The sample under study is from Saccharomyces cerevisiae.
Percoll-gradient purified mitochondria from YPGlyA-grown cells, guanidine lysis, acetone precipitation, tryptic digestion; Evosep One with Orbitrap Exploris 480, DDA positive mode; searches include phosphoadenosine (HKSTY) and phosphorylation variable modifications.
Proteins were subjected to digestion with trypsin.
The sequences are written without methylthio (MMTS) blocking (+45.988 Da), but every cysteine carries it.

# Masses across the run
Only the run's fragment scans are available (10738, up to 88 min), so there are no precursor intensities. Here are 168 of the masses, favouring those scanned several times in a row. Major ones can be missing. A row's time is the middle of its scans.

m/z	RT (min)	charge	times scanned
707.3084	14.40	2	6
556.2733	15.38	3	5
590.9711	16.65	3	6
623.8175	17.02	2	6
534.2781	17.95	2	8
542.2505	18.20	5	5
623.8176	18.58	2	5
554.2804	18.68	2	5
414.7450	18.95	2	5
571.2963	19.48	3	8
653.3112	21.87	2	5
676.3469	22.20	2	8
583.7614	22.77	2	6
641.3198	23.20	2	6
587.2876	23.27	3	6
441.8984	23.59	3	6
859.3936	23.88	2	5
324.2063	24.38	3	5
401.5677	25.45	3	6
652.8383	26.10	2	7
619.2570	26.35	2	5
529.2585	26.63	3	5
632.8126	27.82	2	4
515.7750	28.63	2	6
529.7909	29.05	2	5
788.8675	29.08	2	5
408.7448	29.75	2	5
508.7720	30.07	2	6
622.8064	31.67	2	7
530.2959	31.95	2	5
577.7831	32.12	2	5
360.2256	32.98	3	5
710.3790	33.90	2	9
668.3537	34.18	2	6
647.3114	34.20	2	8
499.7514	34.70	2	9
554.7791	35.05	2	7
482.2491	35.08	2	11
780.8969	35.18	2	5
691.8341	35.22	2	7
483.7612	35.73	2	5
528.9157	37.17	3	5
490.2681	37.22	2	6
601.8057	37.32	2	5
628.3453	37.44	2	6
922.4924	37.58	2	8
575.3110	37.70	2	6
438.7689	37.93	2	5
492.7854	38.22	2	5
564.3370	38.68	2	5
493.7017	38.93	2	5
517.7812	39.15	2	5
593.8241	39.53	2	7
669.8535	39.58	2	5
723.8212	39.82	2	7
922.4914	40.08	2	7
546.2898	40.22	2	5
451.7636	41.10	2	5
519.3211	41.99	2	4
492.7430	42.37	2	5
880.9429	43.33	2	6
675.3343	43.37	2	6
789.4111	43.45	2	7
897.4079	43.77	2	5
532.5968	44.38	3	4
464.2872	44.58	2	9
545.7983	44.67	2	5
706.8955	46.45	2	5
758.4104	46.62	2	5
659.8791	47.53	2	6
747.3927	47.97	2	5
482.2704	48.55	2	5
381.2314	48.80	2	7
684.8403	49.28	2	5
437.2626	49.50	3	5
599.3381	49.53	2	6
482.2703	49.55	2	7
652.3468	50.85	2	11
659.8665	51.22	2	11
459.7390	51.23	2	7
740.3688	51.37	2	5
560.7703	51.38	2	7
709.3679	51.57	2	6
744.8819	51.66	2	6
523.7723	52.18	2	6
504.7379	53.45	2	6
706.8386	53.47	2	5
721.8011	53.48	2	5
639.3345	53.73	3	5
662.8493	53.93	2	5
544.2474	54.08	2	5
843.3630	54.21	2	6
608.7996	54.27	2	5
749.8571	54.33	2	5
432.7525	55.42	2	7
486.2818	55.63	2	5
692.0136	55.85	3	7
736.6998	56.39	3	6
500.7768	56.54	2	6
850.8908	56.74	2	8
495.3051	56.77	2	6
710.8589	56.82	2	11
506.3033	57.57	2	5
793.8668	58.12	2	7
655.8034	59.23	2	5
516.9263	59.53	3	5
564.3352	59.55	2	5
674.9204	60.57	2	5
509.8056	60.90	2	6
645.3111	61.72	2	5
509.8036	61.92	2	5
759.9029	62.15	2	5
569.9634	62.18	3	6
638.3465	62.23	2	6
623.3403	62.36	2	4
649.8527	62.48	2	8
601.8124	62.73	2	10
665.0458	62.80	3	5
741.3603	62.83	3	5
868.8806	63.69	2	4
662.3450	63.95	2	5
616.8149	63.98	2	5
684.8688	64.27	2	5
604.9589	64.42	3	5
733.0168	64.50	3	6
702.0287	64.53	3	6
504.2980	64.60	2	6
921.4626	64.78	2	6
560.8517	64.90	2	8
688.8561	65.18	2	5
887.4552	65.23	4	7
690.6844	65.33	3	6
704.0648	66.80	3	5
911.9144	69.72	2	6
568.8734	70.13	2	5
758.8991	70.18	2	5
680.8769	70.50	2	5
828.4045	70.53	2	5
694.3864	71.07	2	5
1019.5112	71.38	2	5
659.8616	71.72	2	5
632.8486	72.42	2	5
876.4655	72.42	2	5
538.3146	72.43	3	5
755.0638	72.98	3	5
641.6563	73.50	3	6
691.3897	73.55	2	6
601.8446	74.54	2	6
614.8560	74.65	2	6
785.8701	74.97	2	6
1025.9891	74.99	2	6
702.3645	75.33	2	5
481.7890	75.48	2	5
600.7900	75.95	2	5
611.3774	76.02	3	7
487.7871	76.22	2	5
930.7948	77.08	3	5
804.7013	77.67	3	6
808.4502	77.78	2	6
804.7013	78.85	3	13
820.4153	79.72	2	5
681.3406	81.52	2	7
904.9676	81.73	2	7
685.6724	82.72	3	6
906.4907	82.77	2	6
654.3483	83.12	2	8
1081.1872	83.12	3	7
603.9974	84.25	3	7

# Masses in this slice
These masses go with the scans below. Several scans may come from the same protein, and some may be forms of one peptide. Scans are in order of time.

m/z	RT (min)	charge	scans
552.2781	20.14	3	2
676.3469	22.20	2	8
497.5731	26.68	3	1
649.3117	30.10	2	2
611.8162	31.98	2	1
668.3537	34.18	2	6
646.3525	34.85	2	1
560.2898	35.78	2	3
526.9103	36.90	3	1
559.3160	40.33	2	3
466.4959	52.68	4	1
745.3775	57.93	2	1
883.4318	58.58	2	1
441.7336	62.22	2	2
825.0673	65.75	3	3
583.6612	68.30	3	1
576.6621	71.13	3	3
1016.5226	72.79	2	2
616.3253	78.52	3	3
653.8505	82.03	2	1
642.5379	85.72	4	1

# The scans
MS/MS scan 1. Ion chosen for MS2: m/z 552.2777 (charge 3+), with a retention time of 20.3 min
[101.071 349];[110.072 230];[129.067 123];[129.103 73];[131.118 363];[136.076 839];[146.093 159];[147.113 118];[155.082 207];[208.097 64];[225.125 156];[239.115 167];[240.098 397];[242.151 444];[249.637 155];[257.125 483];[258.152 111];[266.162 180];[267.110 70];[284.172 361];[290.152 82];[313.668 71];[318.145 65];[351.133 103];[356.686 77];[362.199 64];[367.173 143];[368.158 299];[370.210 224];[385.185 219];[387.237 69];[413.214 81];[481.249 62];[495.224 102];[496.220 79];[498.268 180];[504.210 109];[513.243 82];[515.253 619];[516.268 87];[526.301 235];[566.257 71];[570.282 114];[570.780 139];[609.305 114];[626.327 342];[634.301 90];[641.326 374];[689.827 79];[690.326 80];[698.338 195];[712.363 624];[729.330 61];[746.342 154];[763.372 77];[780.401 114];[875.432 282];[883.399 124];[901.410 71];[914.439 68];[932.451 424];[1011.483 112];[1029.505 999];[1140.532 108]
Best hit: IQQQQPGYADLEHK
Confidence in the match: secure, 99%
Source protein: Cytochrome b-c1 complex subunit 6, mitochondrial (QCR6, P00127)
Ions assigned:
101.071	Q immonium
110.072	H immonium
129.103	y1-H2O
136.076	Y immonium
147.113	y1
155.082	int PG
225.125	b2-NH3
239.115	int EH-CO
242.151	b2
257.125	int QQ
266.162	y2-H2O
267.110	int EH
284.172	y2
318.145	int PGY
356.686	y6^2
370.210	b3
385.185	int QQQ
413.214	y3
495.224	int DLEH
498.268	b4
504.210	int PGYAD
513.243	int QQQQ
515.253	y9^2
526.301	y4
570.282	y10-H2O^2
570.780	y10-H2O^2 iso1
609.305	b5-NH3
626.327	b5
641.326	y5
698.338	y12-H2O^2
712.363	y6
746.342	b13-NH3^2
763.372	b7-NH3
780.401	b7
875.432	y7
914.439	y8-H2O
932.451	y8
1011.483	y9-H2O
1029.505	y9
1140.532	y10-NH3

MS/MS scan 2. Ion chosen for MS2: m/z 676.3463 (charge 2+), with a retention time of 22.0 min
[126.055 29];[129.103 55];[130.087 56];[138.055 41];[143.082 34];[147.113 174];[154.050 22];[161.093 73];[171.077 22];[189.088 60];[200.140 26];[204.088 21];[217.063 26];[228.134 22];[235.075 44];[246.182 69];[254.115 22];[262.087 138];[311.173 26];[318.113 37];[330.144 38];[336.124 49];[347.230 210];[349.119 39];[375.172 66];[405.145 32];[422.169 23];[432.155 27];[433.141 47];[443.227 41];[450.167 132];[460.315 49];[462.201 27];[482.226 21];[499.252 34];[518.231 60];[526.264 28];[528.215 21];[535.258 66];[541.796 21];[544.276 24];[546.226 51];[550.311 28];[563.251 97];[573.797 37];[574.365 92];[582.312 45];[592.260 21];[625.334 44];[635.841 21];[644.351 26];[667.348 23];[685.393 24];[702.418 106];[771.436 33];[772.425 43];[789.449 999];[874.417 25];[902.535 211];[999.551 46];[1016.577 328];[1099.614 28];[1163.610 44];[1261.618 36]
Best hit: TSM(ox)NISQNITVK
Confidence in the match: secure, 99%
Source protein: Large ribosomal subunit protein uL6m (MRPL6, P32904)
Ions assigned:
129.103	y1-H2O
130.087	y1-NH3
147.113	y1
161.093	a2
171.077	b2-H2O
189.088	b2
200.140	int NI-CO
228.134	int NI
235.075	int SM(ox)
246.182	y2
262.087	int M(ox)N
318.113	b3-H2O
330.144	int SQN
336.124	b3
347.230	y3
349.119	int SM(ox)N
375.172	int M(ox)NI
422.169	a4
432.155	b4-H2O
433.141	b4-NH3
443.227	int NISQ
450.167	b4
460.315	y4
462.201	int SM(ox)NI
499.252	b5-CH4SO
535.258	a5
546.226	b5-NH3
550.311	y10-CH4SO^2
563.251	b5
573.797	y10-NH3^2
582.312	y10^2
644.351	precursor-CH4SO^2
667.348	precursor-H2O^2
685.393	y6-NH3
702.418	y6
771.436	y7-H2O
772.425	y7-NH3
789.449	y7
902.535	y8
999.551	y9-NH3
1016.577	y9
1099.614	y10-CH4SO
1163.610	y10

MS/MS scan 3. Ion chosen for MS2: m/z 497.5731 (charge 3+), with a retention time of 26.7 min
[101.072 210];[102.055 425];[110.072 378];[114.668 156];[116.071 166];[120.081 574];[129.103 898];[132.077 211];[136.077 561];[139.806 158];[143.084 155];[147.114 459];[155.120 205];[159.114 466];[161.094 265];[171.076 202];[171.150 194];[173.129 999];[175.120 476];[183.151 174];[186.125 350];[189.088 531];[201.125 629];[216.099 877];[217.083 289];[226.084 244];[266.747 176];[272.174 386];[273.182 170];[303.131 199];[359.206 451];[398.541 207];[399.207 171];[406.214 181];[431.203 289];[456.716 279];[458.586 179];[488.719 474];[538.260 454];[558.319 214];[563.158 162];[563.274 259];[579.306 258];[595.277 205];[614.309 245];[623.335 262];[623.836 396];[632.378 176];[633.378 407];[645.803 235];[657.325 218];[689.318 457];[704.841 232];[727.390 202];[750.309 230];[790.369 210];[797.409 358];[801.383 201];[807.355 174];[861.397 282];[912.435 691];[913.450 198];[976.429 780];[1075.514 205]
Best hit: LSTNVDAFM(ox)HSPR
Confidence in the match: secure, 99%
Source protein: Exocyst complex component SEC10 (SEC10, Q06245)
Ions assigned:
110.072	H immonium
120.081	F immonium
173.129	a2
175.120	y1
201.125	b2
272.174	y2
303.131	int STN
359.206	y3
399.207	y7-CH4SO^2
431.203	y7^2
488.719	y8^2
538.260	y9^2
579.306	y5-CH4SO
595.277	y10^2
645.803	y11^2
689.318	y12^2
790.369	y6
797.409	y7-CH4SO
861.397	y7
912.435	y8-CH4SO
976.429	y8
1075.514	y9

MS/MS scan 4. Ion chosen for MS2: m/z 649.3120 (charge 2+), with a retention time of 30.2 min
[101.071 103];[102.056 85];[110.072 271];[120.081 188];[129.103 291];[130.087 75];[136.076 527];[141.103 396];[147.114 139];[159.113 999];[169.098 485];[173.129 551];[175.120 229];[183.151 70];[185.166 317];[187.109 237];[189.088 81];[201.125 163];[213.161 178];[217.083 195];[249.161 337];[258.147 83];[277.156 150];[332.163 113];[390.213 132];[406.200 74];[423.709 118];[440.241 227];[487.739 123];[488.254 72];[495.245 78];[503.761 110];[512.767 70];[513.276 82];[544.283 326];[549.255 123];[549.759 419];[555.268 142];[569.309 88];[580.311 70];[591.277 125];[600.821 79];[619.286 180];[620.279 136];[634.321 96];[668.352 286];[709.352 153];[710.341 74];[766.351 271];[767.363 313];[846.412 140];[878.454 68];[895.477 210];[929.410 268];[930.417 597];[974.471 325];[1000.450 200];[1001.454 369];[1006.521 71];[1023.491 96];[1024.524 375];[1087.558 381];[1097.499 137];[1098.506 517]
Best hit: TVPAYFNDSQR
Confidence in the match: secure, 99%
Source protein: Import motor subunit, mitochondrial (SSC1, P0CS90) (or a close relative)
Ions assigned:
101.071	Q immonium
120.081	F immonium
136.076	Y immonium
173.129	a2
175.120	y1
201.125	b2
332.163	int PAY
390.213	y3
549.255	y9^2
619.286	y5
766.351	y6
929.410	y7
1000.450	y8
1097.499	y9

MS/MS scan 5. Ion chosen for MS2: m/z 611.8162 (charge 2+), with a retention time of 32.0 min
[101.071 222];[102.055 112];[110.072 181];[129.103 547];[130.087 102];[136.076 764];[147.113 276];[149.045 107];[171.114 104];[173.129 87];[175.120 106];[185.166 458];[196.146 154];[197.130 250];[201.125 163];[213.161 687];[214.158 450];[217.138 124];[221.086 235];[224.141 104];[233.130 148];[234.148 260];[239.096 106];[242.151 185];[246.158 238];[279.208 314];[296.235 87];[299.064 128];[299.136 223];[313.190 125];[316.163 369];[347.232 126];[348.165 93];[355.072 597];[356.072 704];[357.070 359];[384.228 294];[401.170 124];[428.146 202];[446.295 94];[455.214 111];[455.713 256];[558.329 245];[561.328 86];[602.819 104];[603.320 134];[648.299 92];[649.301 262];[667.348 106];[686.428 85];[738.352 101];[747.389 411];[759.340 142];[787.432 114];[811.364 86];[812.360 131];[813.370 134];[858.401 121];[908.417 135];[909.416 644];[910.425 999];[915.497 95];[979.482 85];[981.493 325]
Best hit: QLAYGEDVISK
Confidence in the match: probable, 90%
Source protein: NifU-like protein, mitochondrial (NFU1, P32860)
Ions assigned:
101.071	a1
102.055	E immonium
129.103	y1-H2O
130.087	y1-NH3
136.076	Y immonium
147.113	y1
214.158	a2
224.141	b2-H2O
234.148	y2
242.151	b2
313.190	b3
347.232	y3
401.170	int GEDV
446.295	y4
561.328	y5
602.819	precursor-H2O^2
603.320	precursor-H2O^2 iso1
747.389	y7
759.340	b7-H2O
858.401	b8-H2O
981.493	y9

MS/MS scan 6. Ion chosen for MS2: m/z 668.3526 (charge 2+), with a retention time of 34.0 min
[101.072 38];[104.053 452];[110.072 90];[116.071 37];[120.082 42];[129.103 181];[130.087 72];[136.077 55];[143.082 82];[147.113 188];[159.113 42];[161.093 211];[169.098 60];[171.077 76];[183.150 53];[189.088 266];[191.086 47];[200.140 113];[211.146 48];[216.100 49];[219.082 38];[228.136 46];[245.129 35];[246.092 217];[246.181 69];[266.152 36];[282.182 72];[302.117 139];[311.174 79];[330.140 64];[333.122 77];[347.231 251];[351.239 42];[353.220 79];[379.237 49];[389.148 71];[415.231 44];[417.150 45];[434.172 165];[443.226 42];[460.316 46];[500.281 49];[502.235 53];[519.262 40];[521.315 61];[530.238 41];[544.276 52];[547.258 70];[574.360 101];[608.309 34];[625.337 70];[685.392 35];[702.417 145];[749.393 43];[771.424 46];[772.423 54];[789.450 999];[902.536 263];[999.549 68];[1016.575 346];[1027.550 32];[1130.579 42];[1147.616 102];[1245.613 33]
Relative to scan 2, the neutral mass is about 15.99 Da lighter. Recurring here: that scan's y1, y2, y3, y4, y6, y7, y8 and y9. Shifted by that mass: that scan's b4 to 434.172, b5 to 547.258, y10 to 1147.616.
Best hit: TSMNISQNITVK
Confidence in the match: secure, 99%
Source protein: Large ribosomal subunit protein uL6m (MRPL6, P32904)
Ions assigned:
101.072	Q immonium
104.053	M immonium
129.103	y1-H2O
130.087	y1-NH3
147.113	y1
161.093	a2
171.077	b2-H2O
189.088	b2
191.086	int SM-CO
200.140	int NI-CO
216.100	int SQ
219.082	int SM
228.136	int NI
246.092	int MN
246.181	y2
302.117	b3-H2O
330.140	int SQN
333.122	int SMN
347.231	y3
417.150	b4-NH3
434.172	b4
443.226	int NISQ
460.316	y4
500.281	y9-NH3^2
519.262	a5
547.258	b5
574.360	y5
685.392	y6-NH3
702.417	y6
772.423	y7-NH3
789.450	y7
902.536	y8
999.549	y9-NH3
1016.575	y9
1147.616	y10

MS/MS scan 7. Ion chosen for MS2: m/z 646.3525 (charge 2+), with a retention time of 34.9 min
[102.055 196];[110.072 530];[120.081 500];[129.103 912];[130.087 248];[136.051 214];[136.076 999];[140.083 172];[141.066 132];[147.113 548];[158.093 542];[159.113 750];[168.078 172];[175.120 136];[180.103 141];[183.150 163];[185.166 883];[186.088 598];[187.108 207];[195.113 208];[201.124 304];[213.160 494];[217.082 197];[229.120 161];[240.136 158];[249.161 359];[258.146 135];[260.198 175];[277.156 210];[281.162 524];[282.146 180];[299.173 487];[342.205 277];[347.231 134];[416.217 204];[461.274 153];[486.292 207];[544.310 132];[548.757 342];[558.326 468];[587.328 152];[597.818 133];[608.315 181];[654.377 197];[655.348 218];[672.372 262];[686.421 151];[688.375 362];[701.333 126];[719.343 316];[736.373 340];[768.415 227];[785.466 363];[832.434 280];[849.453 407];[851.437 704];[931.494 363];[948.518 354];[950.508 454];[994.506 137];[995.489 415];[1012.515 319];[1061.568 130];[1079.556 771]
Best hit: VIEVYTQNGLR
Confidence in the match: secure, 99%
Source protein: tRNA pseudouridine(31) synthase (PUS6, P53294)
Ions assigned:
102.055	E immonium
136.076	Y immonium
158.093	y1-NH3
175.120	y1
185.166	a2
213.160	b2
342.205	b3
587.328	y5
688.375	y6
851.437	y7
950.508	y8
1079.556	y9

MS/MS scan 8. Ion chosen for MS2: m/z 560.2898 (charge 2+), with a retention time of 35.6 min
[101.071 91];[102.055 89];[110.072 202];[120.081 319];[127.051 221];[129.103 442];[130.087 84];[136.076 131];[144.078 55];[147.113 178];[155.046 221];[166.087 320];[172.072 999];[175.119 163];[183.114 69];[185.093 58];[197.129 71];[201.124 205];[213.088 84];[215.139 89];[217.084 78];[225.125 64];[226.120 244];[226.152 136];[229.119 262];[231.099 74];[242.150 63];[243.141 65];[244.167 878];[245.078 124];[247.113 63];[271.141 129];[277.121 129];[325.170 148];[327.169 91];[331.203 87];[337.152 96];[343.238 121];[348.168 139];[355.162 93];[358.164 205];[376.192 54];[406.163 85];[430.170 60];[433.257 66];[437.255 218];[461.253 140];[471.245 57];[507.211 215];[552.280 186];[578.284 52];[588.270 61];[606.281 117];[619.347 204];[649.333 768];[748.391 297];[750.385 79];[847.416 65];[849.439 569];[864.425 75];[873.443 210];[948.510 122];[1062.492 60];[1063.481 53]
Best hit: GNVTEFEVPK
Confidence in the match: secure, 99%
Source protein: Small ribosomal subunit protein mS29 (RSM23, Q01163)
Ions assigned:
102.055	E immonium
120.081	F immonium
129.103	y1-H2O
130.087	y1-NH3
144.078	a2
147.113	y1
155.046	b2-NH3
172.072	b2
244.167	y2
271.141	b3
343.238	y3
355.162	b4-NH3
406.163	int EFE
507.211	int TEFE
619.347	y5
748.391	y6
849.439	y7
948.510	y8

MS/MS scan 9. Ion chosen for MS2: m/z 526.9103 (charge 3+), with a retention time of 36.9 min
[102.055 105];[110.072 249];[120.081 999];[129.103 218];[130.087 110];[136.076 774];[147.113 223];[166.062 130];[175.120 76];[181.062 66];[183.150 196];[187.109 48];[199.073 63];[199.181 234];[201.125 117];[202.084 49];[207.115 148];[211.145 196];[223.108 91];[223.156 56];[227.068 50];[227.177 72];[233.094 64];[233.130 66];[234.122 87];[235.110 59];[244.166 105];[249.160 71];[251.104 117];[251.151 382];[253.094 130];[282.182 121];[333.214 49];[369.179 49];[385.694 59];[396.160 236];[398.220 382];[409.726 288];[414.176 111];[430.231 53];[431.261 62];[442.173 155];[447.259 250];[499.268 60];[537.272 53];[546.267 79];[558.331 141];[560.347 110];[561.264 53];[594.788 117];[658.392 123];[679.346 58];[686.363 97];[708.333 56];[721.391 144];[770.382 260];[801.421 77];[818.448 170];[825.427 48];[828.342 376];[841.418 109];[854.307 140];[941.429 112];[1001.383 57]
Best hit: EDFNHDNFINSVK
Confidence in the match: probable, 90%
Source protein: Exocyst complex component SEC10 (SEC10, Q06245)
Ions assigned:
102.055	a1
110.072	H immonium
120.081	F immonium
129.103	y1-H2O
130.087	y1-NH3
147.113	y1
227.068	b2-H2O
333.214	y3
430.231	y4-NH3
447.259	y4
537.272	y9^2
560.347	y5
854.307	b7-H2O
1001.383	b8-H2O

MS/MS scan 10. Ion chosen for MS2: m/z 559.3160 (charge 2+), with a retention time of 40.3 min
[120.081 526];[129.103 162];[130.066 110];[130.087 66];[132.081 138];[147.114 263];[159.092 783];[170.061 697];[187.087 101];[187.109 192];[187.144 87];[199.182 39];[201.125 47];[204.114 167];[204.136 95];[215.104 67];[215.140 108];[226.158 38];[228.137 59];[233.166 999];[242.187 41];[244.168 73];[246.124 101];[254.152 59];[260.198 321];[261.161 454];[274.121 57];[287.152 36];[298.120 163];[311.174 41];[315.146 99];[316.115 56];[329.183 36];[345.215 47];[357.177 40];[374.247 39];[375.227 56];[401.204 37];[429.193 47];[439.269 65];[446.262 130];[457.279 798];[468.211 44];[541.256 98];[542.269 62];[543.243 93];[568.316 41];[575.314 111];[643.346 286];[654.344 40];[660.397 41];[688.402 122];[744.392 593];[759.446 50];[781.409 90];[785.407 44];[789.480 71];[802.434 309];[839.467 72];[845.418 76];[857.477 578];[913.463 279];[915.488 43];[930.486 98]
Best hit: FIITGEPGVGK
Confidence in the match: secure, 99%
Source protein: Small ribosomal subunit protein mS29 (RSM23, Q01163)
Ions assigned:
120.081	F immonium
129.103	y1-H2O
130.087	y1-NH3
147.114	y1
187.109	y2-NH3
187.144	int IT-CO
204.136	y2
215.140	int IT
233.166	a2
254.152	int PGV
261.161	b2
311.174	int PGVG
374.247	b3
401.204	int ITGE
457.279	y5
568.316	y6-H2O
643.346	y7
744.392	y8
839.467	y9-H2O
857.477	y9
Likely also present: WQNLEADIK (2+), giving y2 260.198, b2 315.146, y3 375.227, b3 429.193, y4 446.262, y7 802.434

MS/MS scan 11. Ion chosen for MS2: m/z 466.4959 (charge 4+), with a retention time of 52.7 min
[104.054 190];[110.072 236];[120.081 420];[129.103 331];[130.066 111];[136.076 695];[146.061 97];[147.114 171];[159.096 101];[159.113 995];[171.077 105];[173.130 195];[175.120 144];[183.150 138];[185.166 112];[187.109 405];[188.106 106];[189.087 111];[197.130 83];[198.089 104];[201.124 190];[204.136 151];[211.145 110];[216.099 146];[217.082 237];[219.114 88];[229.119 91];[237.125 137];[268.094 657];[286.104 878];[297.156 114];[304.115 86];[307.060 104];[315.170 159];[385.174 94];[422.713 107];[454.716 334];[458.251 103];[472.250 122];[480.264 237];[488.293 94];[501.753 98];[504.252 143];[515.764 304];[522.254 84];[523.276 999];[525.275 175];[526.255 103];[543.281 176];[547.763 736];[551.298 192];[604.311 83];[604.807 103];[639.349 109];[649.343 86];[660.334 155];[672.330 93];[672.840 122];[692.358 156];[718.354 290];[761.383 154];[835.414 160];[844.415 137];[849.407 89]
Best hit: NTVLDLLSVM(ox)THPHNR
Confidence in the match: secure, 99%
Source protein: Small ribosomal subunit protein mS29 (RSM23, Q01163)
Ions assigned:
104.054	M immonium
110.072	H immonium
175.120	y1
188.106	a2
198.089	b2-H2O
216.099	b2
297.156	b3-H2O
315.170	b3
422.713	y7-CH4SO^2
454.716	y7^2
472.250	y8-CH4SO^2
504.252	y8^2
515.764	y9-CH4SO^2
523.276	y4
525.275	b5-H2O
526.255	b5-NH3
543.281	b5
547.763	y9^2
604.311	y10^2
604.807	y10^2 iso1
639.349	b6-NH3
660.334	y5
718.354	y12^2
761.383	y6

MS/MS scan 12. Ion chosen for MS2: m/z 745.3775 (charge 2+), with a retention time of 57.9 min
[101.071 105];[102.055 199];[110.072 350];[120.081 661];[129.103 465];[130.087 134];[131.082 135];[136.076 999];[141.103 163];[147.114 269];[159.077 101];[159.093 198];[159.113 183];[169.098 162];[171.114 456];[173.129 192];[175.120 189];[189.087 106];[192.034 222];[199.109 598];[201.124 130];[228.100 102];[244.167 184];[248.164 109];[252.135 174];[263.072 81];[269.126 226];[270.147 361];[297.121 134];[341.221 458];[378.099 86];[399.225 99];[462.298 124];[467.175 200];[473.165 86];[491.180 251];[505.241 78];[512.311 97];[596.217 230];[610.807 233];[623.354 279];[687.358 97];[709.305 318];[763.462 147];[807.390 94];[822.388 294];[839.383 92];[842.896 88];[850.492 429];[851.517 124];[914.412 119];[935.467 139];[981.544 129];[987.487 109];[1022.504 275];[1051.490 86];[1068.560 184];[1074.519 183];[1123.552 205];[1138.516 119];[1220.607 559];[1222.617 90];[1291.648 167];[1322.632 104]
Best hit: TPAPTSLIIEGCNK
Confidence in the match: probable, 90%
Source protein: Large ribosomal subunit protein uL6m (MRPL6, P32904)
Ions assigned:
102.055	E immonium
129.103	y1-H2O
130.087	y1-NH3
147.114	y1
171.114	a2
199.109	b2
252.135	b3-H2O
270.147	b3
399.225	int PTSL
467.175	y4
512.311	int PTSLI
596.217	y5
610.807	y11^2
709.305	y6
822.388	y7
935.467	y8
1022.504	y9
1123.552	y10
1220.607	y11
1291.648	y12

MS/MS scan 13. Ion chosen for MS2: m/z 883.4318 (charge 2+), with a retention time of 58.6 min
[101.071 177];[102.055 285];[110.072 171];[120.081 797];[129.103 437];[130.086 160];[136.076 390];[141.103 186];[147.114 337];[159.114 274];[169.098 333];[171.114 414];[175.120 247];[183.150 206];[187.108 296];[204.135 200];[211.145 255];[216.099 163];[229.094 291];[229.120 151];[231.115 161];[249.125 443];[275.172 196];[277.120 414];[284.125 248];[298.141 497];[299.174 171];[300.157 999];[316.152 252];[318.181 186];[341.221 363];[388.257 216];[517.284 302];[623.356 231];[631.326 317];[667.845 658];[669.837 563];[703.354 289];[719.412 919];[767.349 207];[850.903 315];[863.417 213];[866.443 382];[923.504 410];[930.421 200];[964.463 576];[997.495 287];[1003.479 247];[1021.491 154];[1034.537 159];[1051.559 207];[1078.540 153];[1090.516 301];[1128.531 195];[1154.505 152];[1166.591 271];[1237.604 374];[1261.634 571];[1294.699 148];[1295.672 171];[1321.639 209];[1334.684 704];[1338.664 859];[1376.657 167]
Best hit: EFIDPSITTMNPAMAK
Confidence in the match: secure, 98%
Source protein: Lysophosphatidic acid:oleoyl-CoA acyltransferase 1 (LOA1, Q06508)
Ions assigned:
102.055	a1
120.081	F immonium
129.103	y1-H2O
130.086	y1-NH3
147.114	y1
249.125	a2
277.120	b2
517.284	y5
631.326	y6
863.417	y8
964.463	y9
1261.634	y12
1376.657	y13

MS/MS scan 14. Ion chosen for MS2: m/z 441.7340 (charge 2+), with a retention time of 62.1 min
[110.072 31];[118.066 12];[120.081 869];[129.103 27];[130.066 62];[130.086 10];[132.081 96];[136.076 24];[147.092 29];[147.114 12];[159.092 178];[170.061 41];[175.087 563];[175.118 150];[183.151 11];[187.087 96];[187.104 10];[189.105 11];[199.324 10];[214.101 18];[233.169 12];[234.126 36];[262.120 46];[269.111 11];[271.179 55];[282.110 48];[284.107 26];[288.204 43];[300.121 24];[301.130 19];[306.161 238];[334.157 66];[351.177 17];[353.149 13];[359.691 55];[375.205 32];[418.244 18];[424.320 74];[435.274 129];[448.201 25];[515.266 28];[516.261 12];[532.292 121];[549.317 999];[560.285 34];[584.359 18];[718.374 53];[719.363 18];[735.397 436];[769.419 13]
Best hit: HNVPM(ox)IR
Confidence in the match: probable, 90%
Source protein: Inactive deaminase YJL070C (YJL070C, P40361)
Ions assigned:
110.072	H immonium
175.118	y1
271.179	y2-NH3
288.204	y2
334.157	b3-NH3
351.177	b3
515.266	y4-NH3
532.292	y4

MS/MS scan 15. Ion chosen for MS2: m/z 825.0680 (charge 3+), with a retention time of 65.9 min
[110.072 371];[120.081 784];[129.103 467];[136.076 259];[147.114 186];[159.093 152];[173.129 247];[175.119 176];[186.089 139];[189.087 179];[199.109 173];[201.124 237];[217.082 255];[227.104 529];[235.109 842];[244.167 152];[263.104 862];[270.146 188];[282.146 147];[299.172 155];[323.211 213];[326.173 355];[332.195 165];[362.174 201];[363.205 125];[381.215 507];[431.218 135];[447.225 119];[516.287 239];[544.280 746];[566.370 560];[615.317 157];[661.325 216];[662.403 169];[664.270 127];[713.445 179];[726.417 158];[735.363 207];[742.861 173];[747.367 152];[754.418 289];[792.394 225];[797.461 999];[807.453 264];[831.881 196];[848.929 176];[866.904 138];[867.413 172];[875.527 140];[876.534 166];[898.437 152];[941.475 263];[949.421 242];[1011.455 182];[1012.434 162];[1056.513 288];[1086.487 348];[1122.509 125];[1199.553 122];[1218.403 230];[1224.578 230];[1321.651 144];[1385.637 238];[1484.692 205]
Best hit: DFVTEGQLVVADIHSDGSVGDGQK
Confidence in the match: secure, 99%
Source protein: Endoplasmic reticulum vesicle protein 25 (ERV25, P54837)
Ions assigned:
110.072	H immonium
120.081	F immonium
129.103	y1-H2O
147.114	y1
235.109	a2
263.104	b2
299.172	int GQL
332.195	y3
362.174	b3
447.225	y4
742.861	y15^2
747.367	y8
792.394	y16^2
848.929	y17^2
941.475	y19^2
949.421	y10
1056.513	y21^2
1086.487	y11
1199.553	y12
1385.637	y14
1484.692	y15

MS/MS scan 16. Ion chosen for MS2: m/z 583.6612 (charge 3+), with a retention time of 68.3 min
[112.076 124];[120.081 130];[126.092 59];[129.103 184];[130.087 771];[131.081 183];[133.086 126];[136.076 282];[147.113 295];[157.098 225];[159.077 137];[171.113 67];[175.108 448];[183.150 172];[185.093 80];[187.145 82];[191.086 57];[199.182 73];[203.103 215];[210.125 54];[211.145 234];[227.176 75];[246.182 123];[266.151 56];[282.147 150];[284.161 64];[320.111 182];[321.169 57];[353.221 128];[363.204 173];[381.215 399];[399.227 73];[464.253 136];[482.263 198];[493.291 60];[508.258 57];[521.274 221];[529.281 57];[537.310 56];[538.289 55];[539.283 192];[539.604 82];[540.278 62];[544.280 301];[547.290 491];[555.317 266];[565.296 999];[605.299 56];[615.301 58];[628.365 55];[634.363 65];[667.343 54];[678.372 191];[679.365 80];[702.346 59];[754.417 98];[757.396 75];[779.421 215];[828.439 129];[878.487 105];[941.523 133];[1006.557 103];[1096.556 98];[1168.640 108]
Best hit: DGVPLVPDHLMTTIIK
Confidence in the match: probable, 90%
Source protein: tRNA pseudouridine(31) synthase (PUS6, P53294)
Ions assigned:
129.103	y1-H2O
130.087	y1-NH3
147.113	y1
187.145	y3^2
464.253	b5-H2O
482.263	b5
493.291	y13^3
634.363	y11^2
1168.640	y10

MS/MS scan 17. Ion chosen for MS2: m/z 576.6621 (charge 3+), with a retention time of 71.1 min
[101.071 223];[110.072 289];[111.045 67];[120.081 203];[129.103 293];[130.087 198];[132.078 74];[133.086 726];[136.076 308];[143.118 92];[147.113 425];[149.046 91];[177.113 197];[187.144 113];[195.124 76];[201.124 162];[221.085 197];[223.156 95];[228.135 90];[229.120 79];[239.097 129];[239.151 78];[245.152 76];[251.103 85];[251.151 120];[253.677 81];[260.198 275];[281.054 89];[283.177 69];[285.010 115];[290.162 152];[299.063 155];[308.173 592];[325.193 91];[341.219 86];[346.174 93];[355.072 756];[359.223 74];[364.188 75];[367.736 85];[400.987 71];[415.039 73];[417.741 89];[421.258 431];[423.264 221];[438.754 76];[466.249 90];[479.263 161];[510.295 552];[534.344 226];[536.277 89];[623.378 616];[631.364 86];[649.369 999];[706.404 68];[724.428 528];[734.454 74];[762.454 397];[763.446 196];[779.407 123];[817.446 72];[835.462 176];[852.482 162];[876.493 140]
Best hit: GIHIIDLNQTLSYLK
Confidence in the match: secure, 99%
Source protein: Small ribosomal subunit protein uS2m (MRP4, P32902)
Ions assigned:
101.071	Q immonium
110.072	H immonium
129.103	y1-H2O
130.087	y1-NH3
136.076	Y immonium
143.118	a2
147.113	y1
201.124	int LS
223.156	int IH-CO
228.135	int LN
229.120	int ID
251.103	int SY
251.151	int IH
260.198	y2
290.162	b3-H2O
308.173	b3
364.188	int LSY
417.741	y7-H2O^2
421.258	b4
423.264	y3
438.754	b8^2
479.263	int HIID
510.295	y4
534.344	b5
623.378	y5
631.364	b6-H2O
649.369	b6
724.428	y6
734.454	a7
762.454	b7
835.462	y7-NH3
852.482	y7
876.493	b8

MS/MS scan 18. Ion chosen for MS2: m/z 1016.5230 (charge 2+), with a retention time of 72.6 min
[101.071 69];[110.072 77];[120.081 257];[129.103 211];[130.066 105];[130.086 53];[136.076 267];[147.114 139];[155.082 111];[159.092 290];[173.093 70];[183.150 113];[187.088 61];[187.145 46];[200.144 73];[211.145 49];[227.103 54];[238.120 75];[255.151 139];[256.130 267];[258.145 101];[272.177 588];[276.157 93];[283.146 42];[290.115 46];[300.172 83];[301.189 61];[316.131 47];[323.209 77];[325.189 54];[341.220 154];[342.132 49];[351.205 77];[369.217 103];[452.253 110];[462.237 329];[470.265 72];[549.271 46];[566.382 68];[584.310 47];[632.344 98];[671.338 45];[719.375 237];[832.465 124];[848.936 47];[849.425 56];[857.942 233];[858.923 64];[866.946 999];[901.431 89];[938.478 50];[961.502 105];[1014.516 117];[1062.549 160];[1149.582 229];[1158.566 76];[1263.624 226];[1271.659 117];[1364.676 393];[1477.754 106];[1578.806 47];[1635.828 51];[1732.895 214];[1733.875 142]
Best hit: WIPGTLTNSTEISGIWEK
Confidence in the match: secure, 99%
Source protein: Small ribosomal subunit protein uS2m (MRP4, P32902)
Ions assigned:
129.103	y1-H2O
130.086	y1-NH3
147.114	y1
155.082	int PG
159.092	W immonium
183.150	int IP-CO
211.145	int IP
238.120	int PGT-H2O
256.130	int PGT
258.145	y2-H2O
272.177	a2
276.157	y2
300.172	b2
316.131	int WE
369.217	int IPGT
462.237	y3
470.265	int PGTLT
584.310	int PGTLTN
632.344	y5
719.375	y6
832.465	y7
857.942	y16-H2O^2
866.946	y16^2
961.502	y8
1062.549	y9
1149.582	y10
1263.624	y11
1364.676	y12
1477.754	y13
1578.806	y14
1635.828	y15
1732.895	y16

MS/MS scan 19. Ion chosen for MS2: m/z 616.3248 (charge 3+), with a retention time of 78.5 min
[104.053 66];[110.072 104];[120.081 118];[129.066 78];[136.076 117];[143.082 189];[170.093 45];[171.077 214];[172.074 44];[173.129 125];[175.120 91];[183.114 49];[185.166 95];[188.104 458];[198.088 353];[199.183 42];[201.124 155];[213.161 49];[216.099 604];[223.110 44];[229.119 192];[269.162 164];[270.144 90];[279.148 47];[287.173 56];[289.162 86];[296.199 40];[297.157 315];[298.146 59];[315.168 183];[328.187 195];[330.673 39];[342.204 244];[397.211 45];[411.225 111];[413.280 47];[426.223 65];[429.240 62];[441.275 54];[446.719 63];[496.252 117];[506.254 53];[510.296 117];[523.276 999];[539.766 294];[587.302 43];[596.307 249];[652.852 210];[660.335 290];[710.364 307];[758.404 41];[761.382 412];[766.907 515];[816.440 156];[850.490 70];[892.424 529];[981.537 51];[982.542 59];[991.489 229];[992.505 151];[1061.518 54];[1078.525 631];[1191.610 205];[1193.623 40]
Against scan 11, this peptide measures about 16.00 Da lighter. The peaks in common include that scan's b2, b3, y1, y4, y5 and y6. Moved by the same mass, divided by the ion's charge: scan 11's y7^2 to 446.719, y8^2 to 496.252, y9^2 to 539.766, y10^2 to 596.307, y12^2 to 710.364.
Best hit: NTVLDLLSVMTHPHNR
Confidence in the match: secure, 99%
Source protein: Small ribosomal subunit protein mS29 (RSM23, Q01163)
Ions assigned:
104.053	M immonium
110.072	H immonium
173.129	int TV-CO
175.120	y1
183.114	int TV-H2O
185.166	int VL-CO
188.104	a2
198.088	b2-H2O
201.124	int TV
213.161	int VL
216.099	b2
229.119	int LD
287.173	a3
289.162	y2
297.157	b3-H2O
315.168	b3
328.187	int VLD
330.673	y5^2
342.204	int LDL
411.225	b4-NH3
413.280	int LLSV
426.223	y3
441.275	int VLDL
446.719	y7^2
496.252	y8^2
506.254	y4-NH3
523.276	y4
539.766	y9^2
587.302	y10-H2O^2
596.307	y10^2
652.852	y11^2
660.335	y5
710.364	y12^2
761.382	y6
766.907	y13^2
816.440	y14^2
892.424	y7
991.489	y8
1078.525	y9
1191.610	y10

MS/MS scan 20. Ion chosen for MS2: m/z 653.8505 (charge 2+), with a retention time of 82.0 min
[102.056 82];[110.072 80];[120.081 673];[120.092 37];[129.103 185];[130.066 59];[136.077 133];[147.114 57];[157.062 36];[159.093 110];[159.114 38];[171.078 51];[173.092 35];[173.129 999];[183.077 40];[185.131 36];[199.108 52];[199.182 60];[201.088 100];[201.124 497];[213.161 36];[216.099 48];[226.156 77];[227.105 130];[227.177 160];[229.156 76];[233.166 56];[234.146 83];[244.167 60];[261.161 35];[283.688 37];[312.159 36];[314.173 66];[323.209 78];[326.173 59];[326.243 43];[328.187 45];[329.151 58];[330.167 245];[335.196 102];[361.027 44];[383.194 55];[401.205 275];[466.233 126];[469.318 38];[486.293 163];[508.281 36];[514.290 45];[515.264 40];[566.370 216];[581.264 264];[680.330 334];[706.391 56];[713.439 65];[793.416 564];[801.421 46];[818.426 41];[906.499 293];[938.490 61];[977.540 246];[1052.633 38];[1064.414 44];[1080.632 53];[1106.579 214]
Best hit: SLEAILVDMTSK
Confidence in the match: secure, 99%
Source protein: Exocyst complex component SEC10 (SEC10, Q06245)
Ions assigned:
102.056	E immonium
129.103	y1-H2O
147.114	y1
173.092	int EA-CO
173.129	a2
183.077	int EA-H2O
185.131	int AI
199.182	int IL-CO
201.088	int EA
201.124	b2
213.161	int LV
227.177	int IL
234.146	y2
312.159	b3-H2O
314.173	int LEA
326.243	int ILV
328.187	int LVD
330.167	b3
335.196	y3
383.194	b4-H2O
401.205	b4
466.233	y4
486.293	a5
514.290	b5
581.264	y5
680.330	y6
793.416	y7
906.499	y8
977.540	y9
1106.579	y10

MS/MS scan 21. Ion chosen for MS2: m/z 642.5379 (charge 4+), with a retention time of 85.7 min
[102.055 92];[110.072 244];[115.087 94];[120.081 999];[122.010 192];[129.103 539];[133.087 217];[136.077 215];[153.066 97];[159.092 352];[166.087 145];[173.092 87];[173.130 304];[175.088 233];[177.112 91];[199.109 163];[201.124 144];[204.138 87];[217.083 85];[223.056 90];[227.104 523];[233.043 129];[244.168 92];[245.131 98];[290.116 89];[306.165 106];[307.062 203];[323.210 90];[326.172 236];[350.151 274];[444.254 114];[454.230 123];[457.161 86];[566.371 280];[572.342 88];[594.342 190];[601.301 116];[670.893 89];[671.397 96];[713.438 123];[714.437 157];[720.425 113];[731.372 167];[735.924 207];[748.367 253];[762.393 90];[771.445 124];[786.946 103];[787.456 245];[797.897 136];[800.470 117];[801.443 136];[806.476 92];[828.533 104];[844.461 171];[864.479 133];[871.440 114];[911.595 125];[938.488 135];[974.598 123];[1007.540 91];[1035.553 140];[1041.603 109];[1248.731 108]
Best hit: EDCVEEFFHLQHYLDTATAPR
Confidence in the match: uncertain, 60%
Other contenders: none of these, uncertain, 40%
Source protein: Cytochrome b-c1 complex subunit 6, mitochondrial (QCR6, P00127), if the peptide is right
Ions assigned:
102.055	a1
110.072	H immonium
120.081	F immonium
136.077	Y immonium
217.083	a2
444.254	y4
731.372	y7
844.461	y8

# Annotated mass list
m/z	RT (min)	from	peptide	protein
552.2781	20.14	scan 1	IQQQQPGYADLEHK	QCR6
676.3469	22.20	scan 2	TSM(ox)NISQNITVK	MRPL6
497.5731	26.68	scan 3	LSTNVDAFM(ox)HSPR	SEC10
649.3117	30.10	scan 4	TVPAYFNDSQR	SSC1 (or a close relative)
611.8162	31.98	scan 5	QLAYGEDVISK	NFU1
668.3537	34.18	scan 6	TSMNISQNITVK	MRPL6
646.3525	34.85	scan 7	VIEVYTQNGLR	PUS6
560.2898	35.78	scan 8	GNVTEFEVPK	RSM23
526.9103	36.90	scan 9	EDFNHDNFINSVK	SEC10
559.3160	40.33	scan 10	FIITGEPGVGK	RSM23
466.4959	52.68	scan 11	NTVLDLLSVM(ox)THPHNR	RSM23
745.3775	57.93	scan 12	TPAPTSLIIEGCNK	MRPL6
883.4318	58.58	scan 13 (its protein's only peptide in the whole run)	EFIDPSITTMNPAMAK	LOA1 (rests on one peptide)
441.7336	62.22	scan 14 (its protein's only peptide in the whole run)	HNVPM(ox)IR	YJL070C (rests on one peptide)
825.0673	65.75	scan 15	DFVTEGQLVVADIHSDGSVGDGQK	ERV25
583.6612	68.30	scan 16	DGVPLVPDHLMTTIIK	PUS6
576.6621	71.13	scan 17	GIHIIDLNQTLSYLK	MRP4
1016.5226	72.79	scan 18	WIPGTLTNSTEISGIWEK	MRP4
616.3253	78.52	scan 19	NTVLDLLSVMTHPHNR	RSM23
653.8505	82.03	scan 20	SLEAILVDMTSK	SEC10
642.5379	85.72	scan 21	EDCVEEFFHLQHYLDTATAPR (uncertain)	QCR6, if the peptide is right

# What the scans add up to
- Scans 2, 6 and 12: 2 peptides of Large ribosomal subunit protein uL6m (MRPL6, P32904). These scans cover residues 48-59 and 162-175 of its 214 residues.
- Scans 3, 9 and 20: 3 peptides of Exocyst complex component SEC10 (SEC10, Q06245). These scans cover residues 442-453, 475-487 and 855-867 of its 871 residues.
- Scans 7 and 16: 2 peptides of tRNA pseudouridine(31) synthase (PUS6, P53294). These scans cover residues 6-16 and 68-83 of its 404 residues.
- Scans 8, 10, 11 and 19: 3 peptides of Small ribosomal subunit protein mS29 (RSM23, Q01163). These scans cover residues 146-156, 253-268 and 384-393 of its 450 residues.
- Scans 17 and 18: 2 peptides of Small ribosomal subunit protein uS2m (MRP4, P32902). These scans cover residues 216-230 and 275-292 of its 394 residues.